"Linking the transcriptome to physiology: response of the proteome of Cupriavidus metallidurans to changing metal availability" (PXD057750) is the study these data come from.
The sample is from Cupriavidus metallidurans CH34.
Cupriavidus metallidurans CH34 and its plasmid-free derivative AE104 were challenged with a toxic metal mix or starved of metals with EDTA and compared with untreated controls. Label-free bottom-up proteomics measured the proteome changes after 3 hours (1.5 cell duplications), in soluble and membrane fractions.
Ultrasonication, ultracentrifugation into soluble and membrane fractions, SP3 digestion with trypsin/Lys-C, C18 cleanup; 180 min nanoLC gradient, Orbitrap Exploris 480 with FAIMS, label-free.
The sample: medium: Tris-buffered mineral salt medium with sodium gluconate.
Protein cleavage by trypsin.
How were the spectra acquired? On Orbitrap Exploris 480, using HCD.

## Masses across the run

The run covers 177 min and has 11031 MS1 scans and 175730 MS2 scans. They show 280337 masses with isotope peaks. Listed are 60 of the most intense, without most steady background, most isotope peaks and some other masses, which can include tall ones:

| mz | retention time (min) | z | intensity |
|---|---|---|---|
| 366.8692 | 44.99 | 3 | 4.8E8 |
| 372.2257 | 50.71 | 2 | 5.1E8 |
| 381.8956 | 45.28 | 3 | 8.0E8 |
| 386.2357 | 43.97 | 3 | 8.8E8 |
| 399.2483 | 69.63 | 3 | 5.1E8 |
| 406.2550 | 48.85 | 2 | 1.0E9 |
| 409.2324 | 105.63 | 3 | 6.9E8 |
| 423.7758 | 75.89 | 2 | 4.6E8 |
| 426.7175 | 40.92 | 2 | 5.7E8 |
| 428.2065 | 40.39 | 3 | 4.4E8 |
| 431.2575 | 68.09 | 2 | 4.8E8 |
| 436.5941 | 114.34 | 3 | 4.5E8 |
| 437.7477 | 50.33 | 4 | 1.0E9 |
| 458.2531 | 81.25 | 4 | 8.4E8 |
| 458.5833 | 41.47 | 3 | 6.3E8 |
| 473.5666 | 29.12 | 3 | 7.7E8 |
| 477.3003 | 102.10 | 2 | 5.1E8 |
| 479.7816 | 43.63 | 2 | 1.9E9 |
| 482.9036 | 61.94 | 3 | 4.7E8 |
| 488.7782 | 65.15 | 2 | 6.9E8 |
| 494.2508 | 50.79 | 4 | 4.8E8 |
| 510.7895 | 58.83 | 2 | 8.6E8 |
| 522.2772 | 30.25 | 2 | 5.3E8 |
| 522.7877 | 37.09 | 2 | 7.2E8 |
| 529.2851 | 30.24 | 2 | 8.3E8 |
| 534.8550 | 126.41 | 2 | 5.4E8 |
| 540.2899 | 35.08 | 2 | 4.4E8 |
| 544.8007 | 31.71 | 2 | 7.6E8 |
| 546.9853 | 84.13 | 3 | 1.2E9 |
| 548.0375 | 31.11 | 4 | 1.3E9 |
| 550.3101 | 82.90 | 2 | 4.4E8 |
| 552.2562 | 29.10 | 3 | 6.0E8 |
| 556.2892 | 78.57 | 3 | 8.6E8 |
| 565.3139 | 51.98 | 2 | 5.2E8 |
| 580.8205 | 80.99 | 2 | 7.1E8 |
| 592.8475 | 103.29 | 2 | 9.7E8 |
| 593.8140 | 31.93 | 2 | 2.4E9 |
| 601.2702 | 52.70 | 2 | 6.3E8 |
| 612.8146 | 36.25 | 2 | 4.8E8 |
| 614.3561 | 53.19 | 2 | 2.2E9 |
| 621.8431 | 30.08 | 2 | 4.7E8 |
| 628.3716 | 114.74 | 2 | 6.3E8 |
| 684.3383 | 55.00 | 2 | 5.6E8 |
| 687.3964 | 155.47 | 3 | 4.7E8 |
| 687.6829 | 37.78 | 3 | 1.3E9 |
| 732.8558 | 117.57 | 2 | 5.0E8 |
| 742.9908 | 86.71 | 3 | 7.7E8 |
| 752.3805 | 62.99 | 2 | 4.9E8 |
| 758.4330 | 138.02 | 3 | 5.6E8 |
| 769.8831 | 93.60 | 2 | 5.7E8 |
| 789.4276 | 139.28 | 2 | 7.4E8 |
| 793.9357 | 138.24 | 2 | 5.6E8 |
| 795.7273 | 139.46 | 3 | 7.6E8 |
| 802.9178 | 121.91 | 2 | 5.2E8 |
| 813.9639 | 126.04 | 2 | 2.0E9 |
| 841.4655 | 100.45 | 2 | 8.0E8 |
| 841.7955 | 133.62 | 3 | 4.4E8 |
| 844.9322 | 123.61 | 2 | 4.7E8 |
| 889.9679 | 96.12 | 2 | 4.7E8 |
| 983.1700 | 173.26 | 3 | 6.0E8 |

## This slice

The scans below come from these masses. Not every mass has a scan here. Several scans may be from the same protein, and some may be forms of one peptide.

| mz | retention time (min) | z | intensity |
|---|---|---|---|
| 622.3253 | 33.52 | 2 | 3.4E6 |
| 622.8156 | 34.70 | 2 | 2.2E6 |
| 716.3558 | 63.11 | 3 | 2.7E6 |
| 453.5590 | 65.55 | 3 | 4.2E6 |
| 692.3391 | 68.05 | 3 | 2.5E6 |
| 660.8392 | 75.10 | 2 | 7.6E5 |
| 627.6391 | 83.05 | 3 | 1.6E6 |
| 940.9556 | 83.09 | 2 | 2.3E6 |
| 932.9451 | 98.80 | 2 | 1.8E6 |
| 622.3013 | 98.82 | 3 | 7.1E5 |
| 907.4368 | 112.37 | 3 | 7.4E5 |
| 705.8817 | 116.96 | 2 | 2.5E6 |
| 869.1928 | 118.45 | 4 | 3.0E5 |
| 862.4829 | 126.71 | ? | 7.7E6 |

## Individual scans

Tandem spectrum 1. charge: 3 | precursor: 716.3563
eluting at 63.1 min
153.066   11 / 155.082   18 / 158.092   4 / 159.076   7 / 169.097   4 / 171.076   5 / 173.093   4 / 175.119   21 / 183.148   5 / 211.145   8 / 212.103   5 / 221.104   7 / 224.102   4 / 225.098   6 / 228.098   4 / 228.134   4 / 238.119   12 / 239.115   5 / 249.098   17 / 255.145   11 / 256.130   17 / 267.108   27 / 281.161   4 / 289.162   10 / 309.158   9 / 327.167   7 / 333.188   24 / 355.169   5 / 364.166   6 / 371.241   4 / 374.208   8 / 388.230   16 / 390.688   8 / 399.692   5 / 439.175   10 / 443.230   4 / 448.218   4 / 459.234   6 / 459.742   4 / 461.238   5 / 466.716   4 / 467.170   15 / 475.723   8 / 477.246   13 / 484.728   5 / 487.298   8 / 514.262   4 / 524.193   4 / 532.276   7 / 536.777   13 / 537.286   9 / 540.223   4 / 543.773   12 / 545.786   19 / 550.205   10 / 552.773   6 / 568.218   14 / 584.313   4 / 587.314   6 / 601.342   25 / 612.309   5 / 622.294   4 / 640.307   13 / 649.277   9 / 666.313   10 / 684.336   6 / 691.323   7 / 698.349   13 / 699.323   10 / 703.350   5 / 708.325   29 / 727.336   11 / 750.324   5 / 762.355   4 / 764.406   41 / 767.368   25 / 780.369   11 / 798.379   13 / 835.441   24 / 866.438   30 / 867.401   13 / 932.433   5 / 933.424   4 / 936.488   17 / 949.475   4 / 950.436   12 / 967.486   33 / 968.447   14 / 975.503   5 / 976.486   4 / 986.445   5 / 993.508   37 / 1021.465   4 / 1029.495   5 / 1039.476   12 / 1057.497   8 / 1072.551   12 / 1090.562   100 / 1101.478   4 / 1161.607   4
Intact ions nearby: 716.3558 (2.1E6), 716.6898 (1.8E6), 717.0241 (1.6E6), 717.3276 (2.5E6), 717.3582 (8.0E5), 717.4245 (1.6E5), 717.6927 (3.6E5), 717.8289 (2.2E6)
Likeliest peptide: EHPLYSASTAPGTAYNVVNR 99%
Protein: PilY1, Type IV fimbrial biogenesis protein (Signal peptide) (pilY1, Q1LBC8)
Assignments:
y10+ 1090.562
y6+ 764.406
y9+ 993.508
b2+ 267.108
y5+ 601.342
y7+ 835.441
y1+ 175.119
y10++ 545.786
int PG 155.082
y8+ 936.488
b2-H2O+ 249.098
int PGT 256.130
y3+ 388.230
b9-H2O+ 968.447
b7+ 798.379
b8-H2O+ 867.401
b5+ 640.307
b4+ 477.246
y10-H2O++ 536.777
y10-H2O+ 1072.551
int PGT-H2O 238.119
b10-H2O+ 1039.476
b6+ 727.336
b7-H2O+ 780.369
y2+ 289.162
int PLY 374.208
b7-H2O++ 390.688
b10+ 1057.497
y4+ 487.298
int PL 211.145
int PLYSA 532.276
int SA 159.076
int TAPG 327.167
b4-H2O+ 459.234
b3+ 364.166
a2+ 239.115
int PLYS 461.238
a10+ 1029.495
b7++ 399.692
int PL-CO 183.148
y9-H2O+ 975.503
b6-H2O++ 355.169
b9-H2O++ 484.728
b5-H2O+ 622.294
y5-NH3+ 584.313
y8-H2O++ 459.742
int AP 169.097
int TA 173.093
y9-NH3+ 976.486
y11+ 1161.607
y1-NH3+ 158.092
int AYNV 448.218

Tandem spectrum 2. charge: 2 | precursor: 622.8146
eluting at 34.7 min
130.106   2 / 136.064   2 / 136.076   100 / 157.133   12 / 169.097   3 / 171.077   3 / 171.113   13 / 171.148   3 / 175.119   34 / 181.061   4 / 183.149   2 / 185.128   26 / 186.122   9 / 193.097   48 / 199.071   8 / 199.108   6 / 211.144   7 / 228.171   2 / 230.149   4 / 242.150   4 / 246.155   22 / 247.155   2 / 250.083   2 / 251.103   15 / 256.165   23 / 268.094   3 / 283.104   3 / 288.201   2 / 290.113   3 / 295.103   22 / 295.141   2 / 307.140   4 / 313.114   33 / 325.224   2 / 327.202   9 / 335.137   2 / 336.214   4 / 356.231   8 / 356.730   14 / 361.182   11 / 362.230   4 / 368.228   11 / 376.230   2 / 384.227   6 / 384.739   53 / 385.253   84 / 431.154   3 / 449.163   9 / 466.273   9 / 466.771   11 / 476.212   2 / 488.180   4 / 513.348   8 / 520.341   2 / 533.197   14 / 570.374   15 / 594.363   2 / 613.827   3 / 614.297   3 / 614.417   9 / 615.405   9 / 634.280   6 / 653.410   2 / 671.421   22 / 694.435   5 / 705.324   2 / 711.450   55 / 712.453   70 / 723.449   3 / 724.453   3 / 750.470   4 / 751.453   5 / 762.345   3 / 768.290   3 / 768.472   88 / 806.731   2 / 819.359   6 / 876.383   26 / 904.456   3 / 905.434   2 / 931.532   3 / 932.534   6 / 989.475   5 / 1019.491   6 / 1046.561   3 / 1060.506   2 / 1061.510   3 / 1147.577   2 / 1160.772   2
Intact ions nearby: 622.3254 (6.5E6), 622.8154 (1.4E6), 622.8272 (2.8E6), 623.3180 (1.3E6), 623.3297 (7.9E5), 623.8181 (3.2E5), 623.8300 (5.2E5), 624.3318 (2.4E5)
Likeliest peptide: LAALGGGAGTN[Deamidated]DAR 98%
Protein: PilY1, Type IV fimbrial biogenesis protein (Signal peptide) (pilY1, Q1LBC8)
Assignments:
y1+ 175.119
b2+ 185.128
y10+ 876.383
b3+ 256.165
y2+ 246.155
a2+ 157.133
y3+ 361.182
y9+ 819.359
y6+ 634.280
y11+ 989.475
precursor-NH3++ 614.297
y8+ 762.345
y12+ isotope 1061.510
y12+ 1060.506
a3+ 228.171
y4+ 476.212
y7+ 705.324

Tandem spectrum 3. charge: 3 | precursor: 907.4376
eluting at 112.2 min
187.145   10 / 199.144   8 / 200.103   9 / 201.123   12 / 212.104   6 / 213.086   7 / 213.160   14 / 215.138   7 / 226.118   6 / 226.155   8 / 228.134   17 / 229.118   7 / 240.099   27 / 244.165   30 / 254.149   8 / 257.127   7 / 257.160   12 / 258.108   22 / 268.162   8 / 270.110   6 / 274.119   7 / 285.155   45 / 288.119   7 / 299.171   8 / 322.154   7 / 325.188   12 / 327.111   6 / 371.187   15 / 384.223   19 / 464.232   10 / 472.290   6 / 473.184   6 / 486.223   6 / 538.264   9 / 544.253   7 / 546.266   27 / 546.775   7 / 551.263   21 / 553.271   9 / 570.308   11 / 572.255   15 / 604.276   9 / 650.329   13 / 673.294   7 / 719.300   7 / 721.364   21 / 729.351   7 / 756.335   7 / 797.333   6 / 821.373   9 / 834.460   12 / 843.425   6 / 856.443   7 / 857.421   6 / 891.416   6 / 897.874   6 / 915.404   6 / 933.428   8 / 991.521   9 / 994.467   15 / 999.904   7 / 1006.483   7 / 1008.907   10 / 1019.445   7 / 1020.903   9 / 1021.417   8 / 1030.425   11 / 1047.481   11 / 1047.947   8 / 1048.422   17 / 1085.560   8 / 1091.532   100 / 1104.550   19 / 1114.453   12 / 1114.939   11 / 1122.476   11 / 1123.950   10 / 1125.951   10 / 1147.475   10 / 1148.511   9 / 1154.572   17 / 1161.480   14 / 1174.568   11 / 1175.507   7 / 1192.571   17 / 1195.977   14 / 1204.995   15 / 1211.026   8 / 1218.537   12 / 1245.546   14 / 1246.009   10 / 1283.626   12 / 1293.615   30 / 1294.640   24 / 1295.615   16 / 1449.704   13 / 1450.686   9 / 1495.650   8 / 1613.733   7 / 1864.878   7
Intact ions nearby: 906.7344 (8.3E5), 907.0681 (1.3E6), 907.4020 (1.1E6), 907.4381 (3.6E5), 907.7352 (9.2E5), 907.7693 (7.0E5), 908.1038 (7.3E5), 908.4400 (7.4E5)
Likeliest peptide: GNIVWSAQPSC[Carbamidomethyl]AGVTTPC[Carbamidomethyl]LAVSGMTR 99%
Protein: PilY1, Type IV fimbrial biogenesis protein (Signal peptide) (pilY1, Q1LBC8)
Assignments:
y10+ 1091.532
b3+ 285.155
y12+ 1293.615
y10++ 546.266
y7+ 721.364
y5+ 551.263
b4+ 384.223
int AGV 228.134
y11+ 1192.571
y9+ 994.467
y6+ 650.329
y14+ 1449.704
a3+ 257.160
y8+ 834.460
y11-H2O+ 1174.568
b5+ 570.308
y4+ 464.232
b5-NH3+ 553.271
y18+ 1864.878
b8+ 856.443
int QPSC[Carbamidomethyl] 473.184

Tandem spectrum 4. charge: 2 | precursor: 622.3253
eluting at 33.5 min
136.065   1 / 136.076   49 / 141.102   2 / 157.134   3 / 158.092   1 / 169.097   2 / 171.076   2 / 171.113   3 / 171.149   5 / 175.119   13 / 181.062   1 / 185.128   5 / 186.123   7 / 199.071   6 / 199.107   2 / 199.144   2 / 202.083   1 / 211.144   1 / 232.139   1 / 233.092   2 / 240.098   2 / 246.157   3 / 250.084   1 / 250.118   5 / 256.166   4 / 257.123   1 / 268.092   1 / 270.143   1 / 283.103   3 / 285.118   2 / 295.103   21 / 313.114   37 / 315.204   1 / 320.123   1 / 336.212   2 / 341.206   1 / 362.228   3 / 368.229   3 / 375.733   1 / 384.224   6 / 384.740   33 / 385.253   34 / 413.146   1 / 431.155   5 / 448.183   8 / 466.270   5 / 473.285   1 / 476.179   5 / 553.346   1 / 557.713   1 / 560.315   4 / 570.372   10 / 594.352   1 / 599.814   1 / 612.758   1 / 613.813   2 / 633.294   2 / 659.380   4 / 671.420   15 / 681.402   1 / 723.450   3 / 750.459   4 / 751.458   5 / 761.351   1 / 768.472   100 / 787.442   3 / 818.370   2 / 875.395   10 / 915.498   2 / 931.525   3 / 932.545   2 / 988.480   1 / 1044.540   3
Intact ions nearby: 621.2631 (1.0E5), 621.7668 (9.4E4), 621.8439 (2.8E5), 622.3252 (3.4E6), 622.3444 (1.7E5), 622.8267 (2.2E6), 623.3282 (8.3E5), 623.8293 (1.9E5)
Compared with scan 2, this peptide measures about 0.98 Da lighter. The peaks in common include scan 2's b2+, b3+, y1+ and y2+. Shifted by that mass: scan 2's y6+ to 633.294, y8+ to 761.351, y9+ to 818.370, y10+ to 875.395, y11+ to 988.480.
Likeliest peptide: LAALGGGAGTNDAR 90%
Protein: PilY1, Type IV fimbrial biogenesis protein (Signal peptide) (pilY1, Q1LBC8)
Assignments:
y1+ 175.119
y10+ 875.395
b2+ 185.128
b3+ 256.166
y2+ 246.157
a2+ 157.134
y9+ 818.370
precursor-NH3++ 613.813
y6+ 633.294
y11+ 988.480
y8+ 761.351
y1-NH3+ 158.092
Looks chimeric with: VVEQQVSAQVR, charge 2, m/z 621.84; its peaks: b2+ 199.144, y4+ 473.285, y5+ 560.315, y6+ 659.380, y7+ 787.442, y8+ 915.498, y9+ 1044.540

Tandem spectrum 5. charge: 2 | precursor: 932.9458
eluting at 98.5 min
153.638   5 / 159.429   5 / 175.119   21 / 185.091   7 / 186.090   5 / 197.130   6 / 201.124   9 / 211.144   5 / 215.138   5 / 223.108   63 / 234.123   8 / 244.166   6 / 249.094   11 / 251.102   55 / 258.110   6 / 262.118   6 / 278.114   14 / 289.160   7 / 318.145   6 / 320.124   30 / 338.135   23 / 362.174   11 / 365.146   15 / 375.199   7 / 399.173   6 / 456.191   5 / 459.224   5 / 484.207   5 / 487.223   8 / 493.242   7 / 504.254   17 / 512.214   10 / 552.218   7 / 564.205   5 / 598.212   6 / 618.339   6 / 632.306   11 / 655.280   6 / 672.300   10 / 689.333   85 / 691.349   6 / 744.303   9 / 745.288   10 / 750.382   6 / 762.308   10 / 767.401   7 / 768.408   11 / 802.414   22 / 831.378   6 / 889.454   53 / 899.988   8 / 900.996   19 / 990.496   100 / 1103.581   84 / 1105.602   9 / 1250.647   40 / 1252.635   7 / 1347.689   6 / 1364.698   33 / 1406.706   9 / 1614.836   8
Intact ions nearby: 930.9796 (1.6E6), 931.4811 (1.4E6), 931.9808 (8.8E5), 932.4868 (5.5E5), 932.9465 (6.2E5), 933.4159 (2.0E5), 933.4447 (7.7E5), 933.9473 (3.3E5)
Likeliest peptide: SYSYNFLTSIGQNTNR 99%
Protein: PilY1, Type IV fimbrial biogenesis protein (Signal peptide) (pilY1, Q1LBC8)
Assignments:
y9+ 990.496
y6+ 689.333
y10+ 1103.581
a2+ 223.108
b2+ 251.102
y8+ 889.454
y11+ 1250.647
y12+ 1364.698
b3-H2O+ 320.124
b3+ 338.135
y7+ 802.414
y1+ 175.119
y4+ 504.254
int SYN 365.146
int YN 278.114
y5+ 632.306
y6-NH3+ 672.300
b6+ 762.308
int SYNF 512.214
b6-NH3+ 745.288
int SI 201.124
b6-H2O+ 744.303
int NF-CO 234.123
y4-NH3+ 487.223
y2+ 289.160
int NF 262.118
b5-NH3+ 598.212
int LT-H2O 197.130
int LT 215.138

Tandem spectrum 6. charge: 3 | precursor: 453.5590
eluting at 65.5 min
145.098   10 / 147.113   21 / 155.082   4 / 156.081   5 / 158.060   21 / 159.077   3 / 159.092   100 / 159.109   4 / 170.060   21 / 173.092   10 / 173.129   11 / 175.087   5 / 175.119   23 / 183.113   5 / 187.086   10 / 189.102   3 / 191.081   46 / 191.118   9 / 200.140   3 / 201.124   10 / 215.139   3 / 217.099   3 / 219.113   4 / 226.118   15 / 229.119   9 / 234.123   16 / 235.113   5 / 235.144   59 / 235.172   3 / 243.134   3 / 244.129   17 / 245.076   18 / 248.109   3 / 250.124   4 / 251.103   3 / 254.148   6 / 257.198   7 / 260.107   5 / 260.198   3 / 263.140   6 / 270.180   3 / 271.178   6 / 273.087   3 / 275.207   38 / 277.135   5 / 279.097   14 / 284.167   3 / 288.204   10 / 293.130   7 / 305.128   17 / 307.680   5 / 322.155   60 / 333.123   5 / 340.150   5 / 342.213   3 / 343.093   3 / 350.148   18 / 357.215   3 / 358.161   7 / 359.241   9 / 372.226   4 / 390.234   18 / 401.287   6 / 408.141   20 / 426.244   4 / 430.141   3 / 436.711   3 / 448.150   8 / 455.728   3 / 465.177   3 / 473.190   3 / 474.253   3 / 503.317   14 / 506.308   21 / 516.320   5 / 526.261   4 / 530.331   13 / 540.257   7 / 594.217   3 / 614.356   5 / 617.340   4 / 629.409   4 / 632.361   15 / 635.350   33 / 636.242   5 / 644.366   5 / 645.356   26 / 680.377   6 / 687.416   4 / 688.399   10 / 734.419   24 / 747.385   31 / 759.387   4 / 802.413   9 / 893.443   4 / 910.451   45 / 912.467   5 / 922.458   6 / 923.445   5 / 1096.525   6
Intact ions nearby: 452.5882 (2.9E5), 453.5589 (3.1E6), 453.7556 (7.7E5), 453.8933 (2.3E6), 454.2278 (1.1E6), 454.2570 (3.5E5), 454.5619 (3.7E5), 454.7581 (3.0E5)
Likeliest peptide: VYWYDEIDKK 99%
Protein: PilY1, Type IV fimbrial biogenesis protein (Signal peptide) (pilY1, Q1LBC8)
Assignments:
immonium W 159.092
a2+ 235.144
y7+ 910.451
y2+ 275.207
y6+ 747.385
y1+ 147.113
int YDE 408.141
y3+ 390.234
y5+ 632.361
y4+ 503.317
y8-NH3++ 540.257
int DEI 358.161
y2-H2O+ 257.198
y8+ 1096.525
b2+ 263.140
y5-H2O++ 307.680
int DEI-H2O 340.150
y5-H2O+ 614.356
y3-H2O+ 372.226
int IDK 357.215
int WYD 465.177
y7++ 455.728
int WYDE 594.217
int DEID 473.190
Looks chimeric with: ATVEFALR, charge 2, m/z 453.76; its peaks: b2+ 173.092, y1+ 175.119, y2+ 288.204, y3+ 359.241, y4+ 506.308, y5+ 635.350, y6+ 734.419

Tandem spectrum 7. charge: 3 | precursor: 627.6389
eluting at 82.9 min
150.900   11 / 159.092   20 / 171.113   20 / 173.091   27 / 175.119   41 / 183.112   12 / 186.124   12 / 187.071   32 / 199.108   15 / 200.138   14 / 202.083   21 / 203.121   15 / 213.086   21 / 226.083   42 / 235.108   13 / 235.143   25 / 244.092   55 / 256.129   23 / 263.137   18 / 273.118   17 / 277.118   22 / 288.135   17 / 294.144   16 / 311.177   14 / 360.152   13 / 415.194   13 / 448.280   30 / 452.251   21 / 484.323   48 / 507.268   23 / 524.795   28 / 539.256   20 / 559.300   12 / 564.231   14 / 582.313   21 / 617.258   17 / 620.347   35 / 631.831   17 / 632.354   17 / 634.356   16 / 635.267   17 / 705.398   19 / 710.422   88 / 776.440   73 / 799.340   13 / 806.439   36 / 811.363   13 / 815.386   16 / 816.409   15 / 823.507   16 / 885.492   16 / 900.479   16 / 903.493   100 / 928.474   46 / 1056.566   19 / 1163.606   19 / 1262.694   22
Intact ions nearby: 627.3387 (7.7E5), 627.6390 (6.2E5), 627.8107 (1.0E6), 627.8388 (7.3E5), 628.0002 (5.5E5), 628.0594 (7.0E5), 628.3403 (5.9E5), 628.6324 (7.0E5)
Likeliest peptide: ADFETAASNAPTAWTVTK 90%
Protein: PilY1, Type IV fimbrial biogenesis protein (Signal peptide) (pilY1, Q1LBC8)
Assignments:
y8+ 903.493
y7+ 806.439
b2+ 187.071
y4+ 448.280
y8++ 452.251
immonium W 159.092
y6+ 705.398
b6-H2O+ 617.258
int ASN 273.118
b6+ 635.267
y8-H2O+ 885.492
y5+ 634.356
b5+ 564.231

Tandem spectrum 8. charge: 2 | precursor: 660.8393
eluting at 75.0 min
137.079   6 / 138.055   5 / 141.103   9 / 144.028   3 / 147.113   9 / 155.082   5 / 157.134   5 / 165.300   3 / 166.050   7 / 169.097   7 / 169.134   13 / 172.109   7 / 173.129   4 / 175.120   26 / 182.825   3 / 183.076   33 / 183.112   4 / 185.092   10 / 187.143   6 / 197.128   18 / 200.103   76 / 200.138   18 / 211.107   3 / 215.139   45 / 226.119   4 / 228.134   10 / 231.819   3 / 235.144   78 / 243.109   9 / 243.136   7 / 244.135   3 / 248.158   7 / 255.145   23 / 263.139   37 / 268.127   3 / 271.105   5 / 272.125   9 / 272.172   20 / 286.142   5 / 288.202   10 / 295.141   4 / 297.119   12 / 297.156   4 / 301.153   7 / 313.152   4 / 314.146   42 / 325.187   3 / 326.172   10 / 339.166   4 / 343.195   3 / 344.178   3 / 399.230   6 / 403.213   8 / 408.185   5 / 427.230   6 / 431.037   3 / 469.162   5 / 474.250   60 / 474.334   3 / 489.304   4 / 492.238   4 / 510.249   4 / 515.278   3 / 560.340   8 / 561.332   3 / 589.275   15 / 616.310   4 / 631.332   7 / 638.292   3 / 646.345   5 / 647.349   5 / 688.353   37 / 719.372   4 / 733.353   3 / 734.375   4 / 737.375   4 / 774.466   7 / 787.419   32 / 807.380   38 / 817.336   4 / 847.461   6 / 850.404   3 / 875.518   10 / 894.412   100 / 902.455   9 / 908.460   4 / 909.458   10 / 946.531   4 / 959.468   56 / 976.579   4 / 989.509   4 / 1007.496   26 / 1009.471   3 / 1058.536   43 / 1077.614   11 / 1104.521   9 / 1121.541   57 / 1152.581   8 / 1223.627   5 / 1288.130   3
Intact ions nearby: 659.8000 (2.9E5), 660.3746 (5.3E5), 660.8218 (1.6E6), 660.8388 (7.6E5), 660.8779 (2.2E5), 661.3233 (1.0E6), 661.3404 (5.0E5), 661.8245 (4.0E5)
Likeliest peptide: VYVGDVGGNVWR 99%
Protein: PilY1, Type IV fimbrial biogenesis protein (Signal peptide) (pilY1, Q1LBC8)
Assignments:
a2+ 235.144
y9+ 959.468
y10+ 1058.536
b2+ 263.139
y6+ 688.353
y7+ 787.419
y1+ 175.120
int VGD 272.125
y8+ 902.455
y5+ 631.332
Looks chimeric with: AQNLSFADAMPR, charge 2, m/z 660.82; its peaks: b2+ 200.103, y2+ 272.172, b3+ 314.146, y3+ 403.213, b4+ 427.230, y4+ 474.250, y5+ 589.275, y7+ 807.380, y8+ 894.412, y9+ 1007.496, y10+ 1121.541

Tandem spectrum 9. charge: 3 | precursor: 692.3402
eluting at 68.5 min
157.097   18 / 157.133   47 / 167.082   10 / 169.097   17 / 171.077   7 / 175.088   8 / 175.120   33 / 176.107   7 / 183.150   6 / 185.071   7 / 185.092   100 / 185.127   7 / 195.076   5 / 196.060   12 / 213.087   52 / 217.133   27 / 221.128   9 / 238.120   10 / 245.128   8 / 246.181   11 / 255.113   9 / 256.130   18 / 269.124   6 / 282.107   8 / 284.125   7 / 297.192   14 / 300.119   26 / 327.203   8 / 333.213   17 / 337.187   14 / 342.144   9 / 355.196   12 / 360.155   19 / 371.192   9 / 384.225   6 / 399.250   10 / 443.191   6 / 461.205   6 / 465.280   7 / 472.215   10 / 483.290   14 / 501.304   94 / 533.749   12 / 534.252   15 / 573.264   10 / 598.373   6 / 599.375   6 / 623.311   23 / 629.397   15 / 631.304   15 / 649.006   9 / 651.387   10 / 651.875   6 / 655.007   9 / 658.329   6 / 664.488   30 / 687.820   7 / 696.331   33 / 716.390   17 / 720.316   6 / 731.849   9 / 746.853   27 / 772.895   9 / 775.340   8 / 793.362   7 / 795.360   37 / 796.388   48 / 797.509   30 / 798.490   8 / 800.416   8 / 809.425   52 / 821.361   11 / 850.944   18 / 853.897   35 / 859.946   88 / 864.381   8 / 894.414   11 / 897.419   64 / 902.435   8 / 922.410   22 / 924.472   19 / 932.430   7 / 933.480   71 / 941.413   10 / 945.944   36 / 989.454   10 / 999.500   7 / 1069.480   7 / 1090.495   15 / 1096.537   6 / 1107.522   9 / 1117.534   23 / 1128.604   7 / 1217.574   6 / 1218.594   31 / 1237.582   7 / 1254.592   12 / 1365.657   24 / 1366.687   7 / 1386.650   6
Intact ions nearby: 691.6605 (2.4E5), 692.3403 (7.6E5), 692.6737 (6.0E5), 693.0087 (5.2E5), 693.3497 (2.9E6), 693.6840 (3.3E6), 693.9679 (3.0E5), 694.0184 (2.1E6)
Likeliest peptide: AIPSDVTPLDRN[Deamidated]GDGYVER 99%
Protein: PilY1, Type IV fimbrial biogenesis protein (Signal peptide) (pilY1, Q1LBC8)
Assignments:
y16++ 897.419
y14++ 796.388
a2+ 157.133
y7+ 795.360
y17++ 945.944
y15++ 853.897
y12++ 696.331
y1+ 175.120
y13++ 746.853
int PSD 300.119
y5+ 623.311
y9++ isotope 534.252
y9++ 533.749
int PSD-H2O 282.107
b2+ 185.127
y12-NH3++ 687.820

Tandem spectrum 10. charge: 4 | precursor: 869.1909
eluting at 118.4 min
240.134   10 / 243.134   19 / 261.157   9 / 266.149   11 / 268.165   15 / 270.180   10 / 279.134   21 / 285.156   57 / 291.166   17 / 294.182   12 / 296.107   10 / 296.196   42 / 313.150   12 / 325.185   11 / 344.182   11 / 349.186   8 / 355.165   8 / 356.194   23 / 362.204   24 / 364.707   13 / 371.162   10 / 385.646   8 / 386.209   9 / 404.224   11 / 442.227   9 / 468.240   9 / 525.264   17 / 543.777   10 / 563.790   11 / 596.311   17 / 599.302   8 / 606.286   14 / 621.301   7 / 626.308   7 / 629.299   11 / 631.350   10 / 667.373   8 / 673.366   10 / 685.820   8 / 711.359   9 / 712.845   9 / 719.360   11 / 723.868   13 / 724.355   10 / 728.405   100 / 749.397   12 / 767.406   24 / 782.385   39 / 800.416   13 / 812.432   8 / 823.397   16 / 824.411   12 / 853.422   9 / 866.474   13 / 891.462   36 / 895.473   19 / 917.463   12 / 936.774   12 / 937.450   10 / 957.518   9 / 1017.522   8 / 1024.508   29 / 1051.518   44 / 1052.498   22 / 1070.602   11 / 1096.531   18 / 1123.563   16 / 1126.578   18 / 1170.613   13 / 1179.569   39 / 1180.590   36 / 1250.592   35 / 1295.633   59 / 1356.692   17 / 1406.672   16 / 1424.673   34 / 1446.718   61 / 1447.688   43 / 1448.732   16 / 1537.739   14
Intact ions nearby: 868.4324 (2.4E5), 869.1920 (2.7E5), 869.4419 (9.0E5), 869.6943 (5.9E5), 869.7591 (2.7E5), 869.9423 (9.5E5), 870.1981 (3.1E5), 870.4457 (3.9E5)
Likeliest peptide: AVNAPLTVAGYTNVGTNTPSVPVAGAC[Carbamidomethyl]YPNLGTAR 90%
Protein: PilY1, Type IV fimbrial biogenesis protein (Signal peptide) (pilY1, Q1LBC8)
Assignments:
y7+ 728.405
y14+ 1446.718
b3+ 285.156
y9+ 1051.518
int VPV 296.196
y11+ 1179.569
y8+ 891.462
y12+ 1250.592
b4+ 356.194
int PVA 268.165
y14++ 723.868
y7++ 364.707
int NTP 313.150
y4+ 404.224
int PNL 325.185
y6+ 631.350
y4-H2O+ 386.209
b7+ 667.373

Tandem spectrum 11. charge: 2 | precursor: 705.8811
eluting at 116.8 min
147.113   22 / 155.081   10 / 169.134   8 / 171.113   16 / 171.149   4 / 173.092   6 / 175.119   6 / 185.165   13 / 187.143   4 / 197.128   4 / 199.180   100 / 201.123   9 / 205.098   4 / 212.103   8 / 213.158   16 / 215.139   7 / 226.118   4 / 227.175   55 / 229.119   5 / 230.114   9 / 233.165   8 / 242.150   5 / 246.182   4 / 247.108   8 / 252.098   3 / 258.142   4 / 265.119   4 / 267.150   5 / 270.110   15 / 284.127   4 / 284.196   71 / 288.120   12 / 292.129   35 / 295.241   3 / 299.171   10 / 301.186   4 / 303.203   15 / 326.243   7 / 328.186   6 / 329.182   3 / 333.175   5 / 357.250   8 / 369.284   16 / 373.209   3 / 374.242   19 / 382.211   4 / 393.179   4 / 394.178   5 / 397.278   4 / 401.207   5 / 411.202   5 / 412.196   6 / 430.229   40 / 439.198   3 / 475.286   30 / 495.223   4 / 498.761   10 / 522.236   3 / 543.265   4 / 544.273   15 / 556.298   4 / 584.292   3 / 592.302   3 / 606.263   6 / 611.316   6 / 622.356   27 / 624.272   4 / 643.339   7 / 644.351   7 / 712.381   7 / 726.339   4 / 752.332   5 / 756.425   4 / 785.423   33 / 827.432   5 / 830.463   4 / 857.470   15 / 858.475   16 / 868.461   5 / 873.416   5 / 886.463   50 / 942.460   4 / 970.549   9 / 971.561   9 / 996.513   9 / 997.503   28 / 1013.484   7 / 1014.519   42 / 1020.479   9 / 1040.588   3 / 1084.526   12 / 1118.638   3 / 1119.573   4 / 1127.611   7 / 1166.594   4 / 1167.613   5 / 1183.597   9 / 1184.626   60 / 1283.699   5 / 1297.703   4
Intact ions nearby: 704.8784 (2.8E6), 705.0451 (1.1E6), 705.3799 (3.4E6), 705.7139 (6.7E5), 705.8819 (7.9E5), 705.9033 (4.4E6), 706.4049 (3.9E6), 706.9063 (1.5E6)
Likeliest peptide: SGFFITLVNPGEK via the M+2 peak 90%
Protein: PilY1, Type IV fimbrial biogenesis protein (Signal peptide) (pilY1, Q1LBC8)
Assignments:
y4+ 430.229
b3+ 292.129
y1+ 147.113
y8+ isotope 858.475
y8+ 857.470
y5+ 544.273
y9+ 970.549
y6+ 643.339
y3+ 333.175
a4+ 411.202
y7+ 756.425
y2-H2O+ 258.142
b4+ 439.198

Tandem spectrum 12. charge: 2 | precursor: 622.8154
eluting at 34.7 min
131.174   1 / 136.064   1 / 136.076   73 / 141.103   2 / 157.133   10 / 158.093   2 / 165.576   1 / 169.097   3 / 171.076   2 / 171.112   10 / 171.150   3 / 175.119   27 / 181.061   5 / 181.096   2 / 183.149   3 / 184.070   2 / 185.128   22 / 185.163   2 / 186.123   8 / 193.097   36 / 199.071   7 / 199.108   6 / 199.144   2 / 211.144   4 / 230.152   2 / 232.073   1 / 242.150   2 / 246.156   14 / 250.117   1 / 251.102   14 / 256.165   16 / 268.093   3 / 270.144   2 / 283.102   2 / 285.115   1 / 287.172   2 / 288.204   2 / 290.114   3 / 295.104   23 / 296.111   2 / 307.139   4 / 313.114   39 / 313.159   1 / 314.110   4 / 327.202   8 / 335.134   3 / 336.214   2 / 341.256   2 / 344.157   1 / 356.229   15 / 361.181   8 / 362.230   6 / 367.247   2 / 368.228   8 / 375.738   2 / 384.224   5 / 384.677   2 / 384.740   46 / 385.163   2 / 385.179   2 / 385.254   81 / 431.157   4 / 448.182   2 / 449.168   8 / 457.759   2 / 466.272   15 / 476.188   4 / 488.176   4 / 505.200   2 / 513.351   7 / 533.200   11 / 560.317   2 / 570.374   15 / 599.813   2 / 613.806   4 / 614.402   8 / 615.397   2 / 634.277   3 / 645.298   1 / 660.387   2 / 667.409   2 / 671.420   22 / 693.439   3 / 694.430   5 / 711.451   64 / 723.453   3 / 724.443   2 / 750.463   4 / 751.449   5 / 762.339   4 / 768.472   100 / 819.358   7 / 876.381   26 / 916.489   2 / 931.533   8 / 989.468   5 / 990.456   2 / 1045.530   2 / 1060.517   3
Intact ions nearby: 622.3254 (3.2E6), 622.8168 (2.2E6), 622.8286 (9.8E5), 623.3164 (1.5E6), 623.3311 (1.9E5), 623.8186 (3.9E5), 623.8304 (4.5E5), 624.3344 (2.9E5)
The same precursor as scan 2 and at about the same time. The peaks in common include scan 2's y1+, y2+, y3+, y6+, y8+, y9+, y10+ and y11+.
Likeliest peptide: LAALGGGAGTN[Deamidated]DAR 95%
Protein: PilY1, Type IV fimbrial biogenesis protein (Signal peptide) (pilY1, Q1LBC8)
Assignments:
y1+ 175.119
y10+ 876.381
b2+ 185.128
b3+ 256.165
y2+ 246.156
a2+ 157.133
y3+ 361.181
y9+ 819.358
y11+ 989.468
precursor-H2O++ 613.806
y8+ 762.339
y6+ 634.277
y1-NH3+ 158.093
y3-NH3+ 344.157

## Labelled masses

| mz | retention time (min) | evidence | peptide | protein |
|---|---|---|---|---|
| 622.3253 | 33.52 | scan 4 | LAALGGGAGTNDAR | pilY1 |
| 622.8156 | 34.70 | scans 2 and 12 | LAALGGGAGTN[Deamidated]DAR | pilY1 |
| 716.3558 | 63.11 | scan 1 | EHPLYSASTAPGTAYNVVNR | pilY1 |
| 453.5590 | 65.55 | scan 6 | VYWYDEIDKK | pilY1 |
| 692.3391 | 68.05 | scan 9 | AIPSDVTPLDRN[Deamidated]GDGYVER | pilY1 |
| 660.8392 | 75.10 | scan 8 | VYVGDVGGNVWR | pilY1 |
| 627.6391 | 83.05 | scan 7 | ADFETAASNAPTAWTVTK | pilY1 |
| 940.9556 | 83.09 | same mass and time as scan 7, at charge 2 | ADFETAASNAPTAWTVTK | pilY1 |
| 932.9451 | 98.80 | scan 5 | SYSYNFLTSIGQNTNR | pilY1 |
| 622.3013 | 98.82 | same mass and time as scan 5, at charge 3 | SYSYNFLTSIGQNTNR | pilY1 |
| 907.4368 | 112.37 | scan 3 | GNIVWSAQPSC[Carbamidomethyl]AGVTTPC[Carbamidomethyl]LAVSGMTR | pilY1 |
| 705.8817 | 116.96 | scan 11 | SGFFITLVNPGEK via the M+2 peak | pilY1 |
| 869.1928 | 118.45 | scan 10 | AVNAPLTVAGYTNVGTNTPSVPVAGAC[Carbamidomethyl]YPNLGTAR | pilY1 |
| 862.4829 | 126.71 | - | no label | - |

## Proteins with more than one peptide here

- Scans 1, 2, 3, 4, 5, 6, 7, 8, 9, 10, 11 and 12: 10 peptides of PilY1, Type IV fimbrial biogenesis protein (Signal peptide) (pilY1, Q1LBC8). These scans cover residues 795-883, 908-927, 964-1027 and 1093-1102 of its 1102 residues.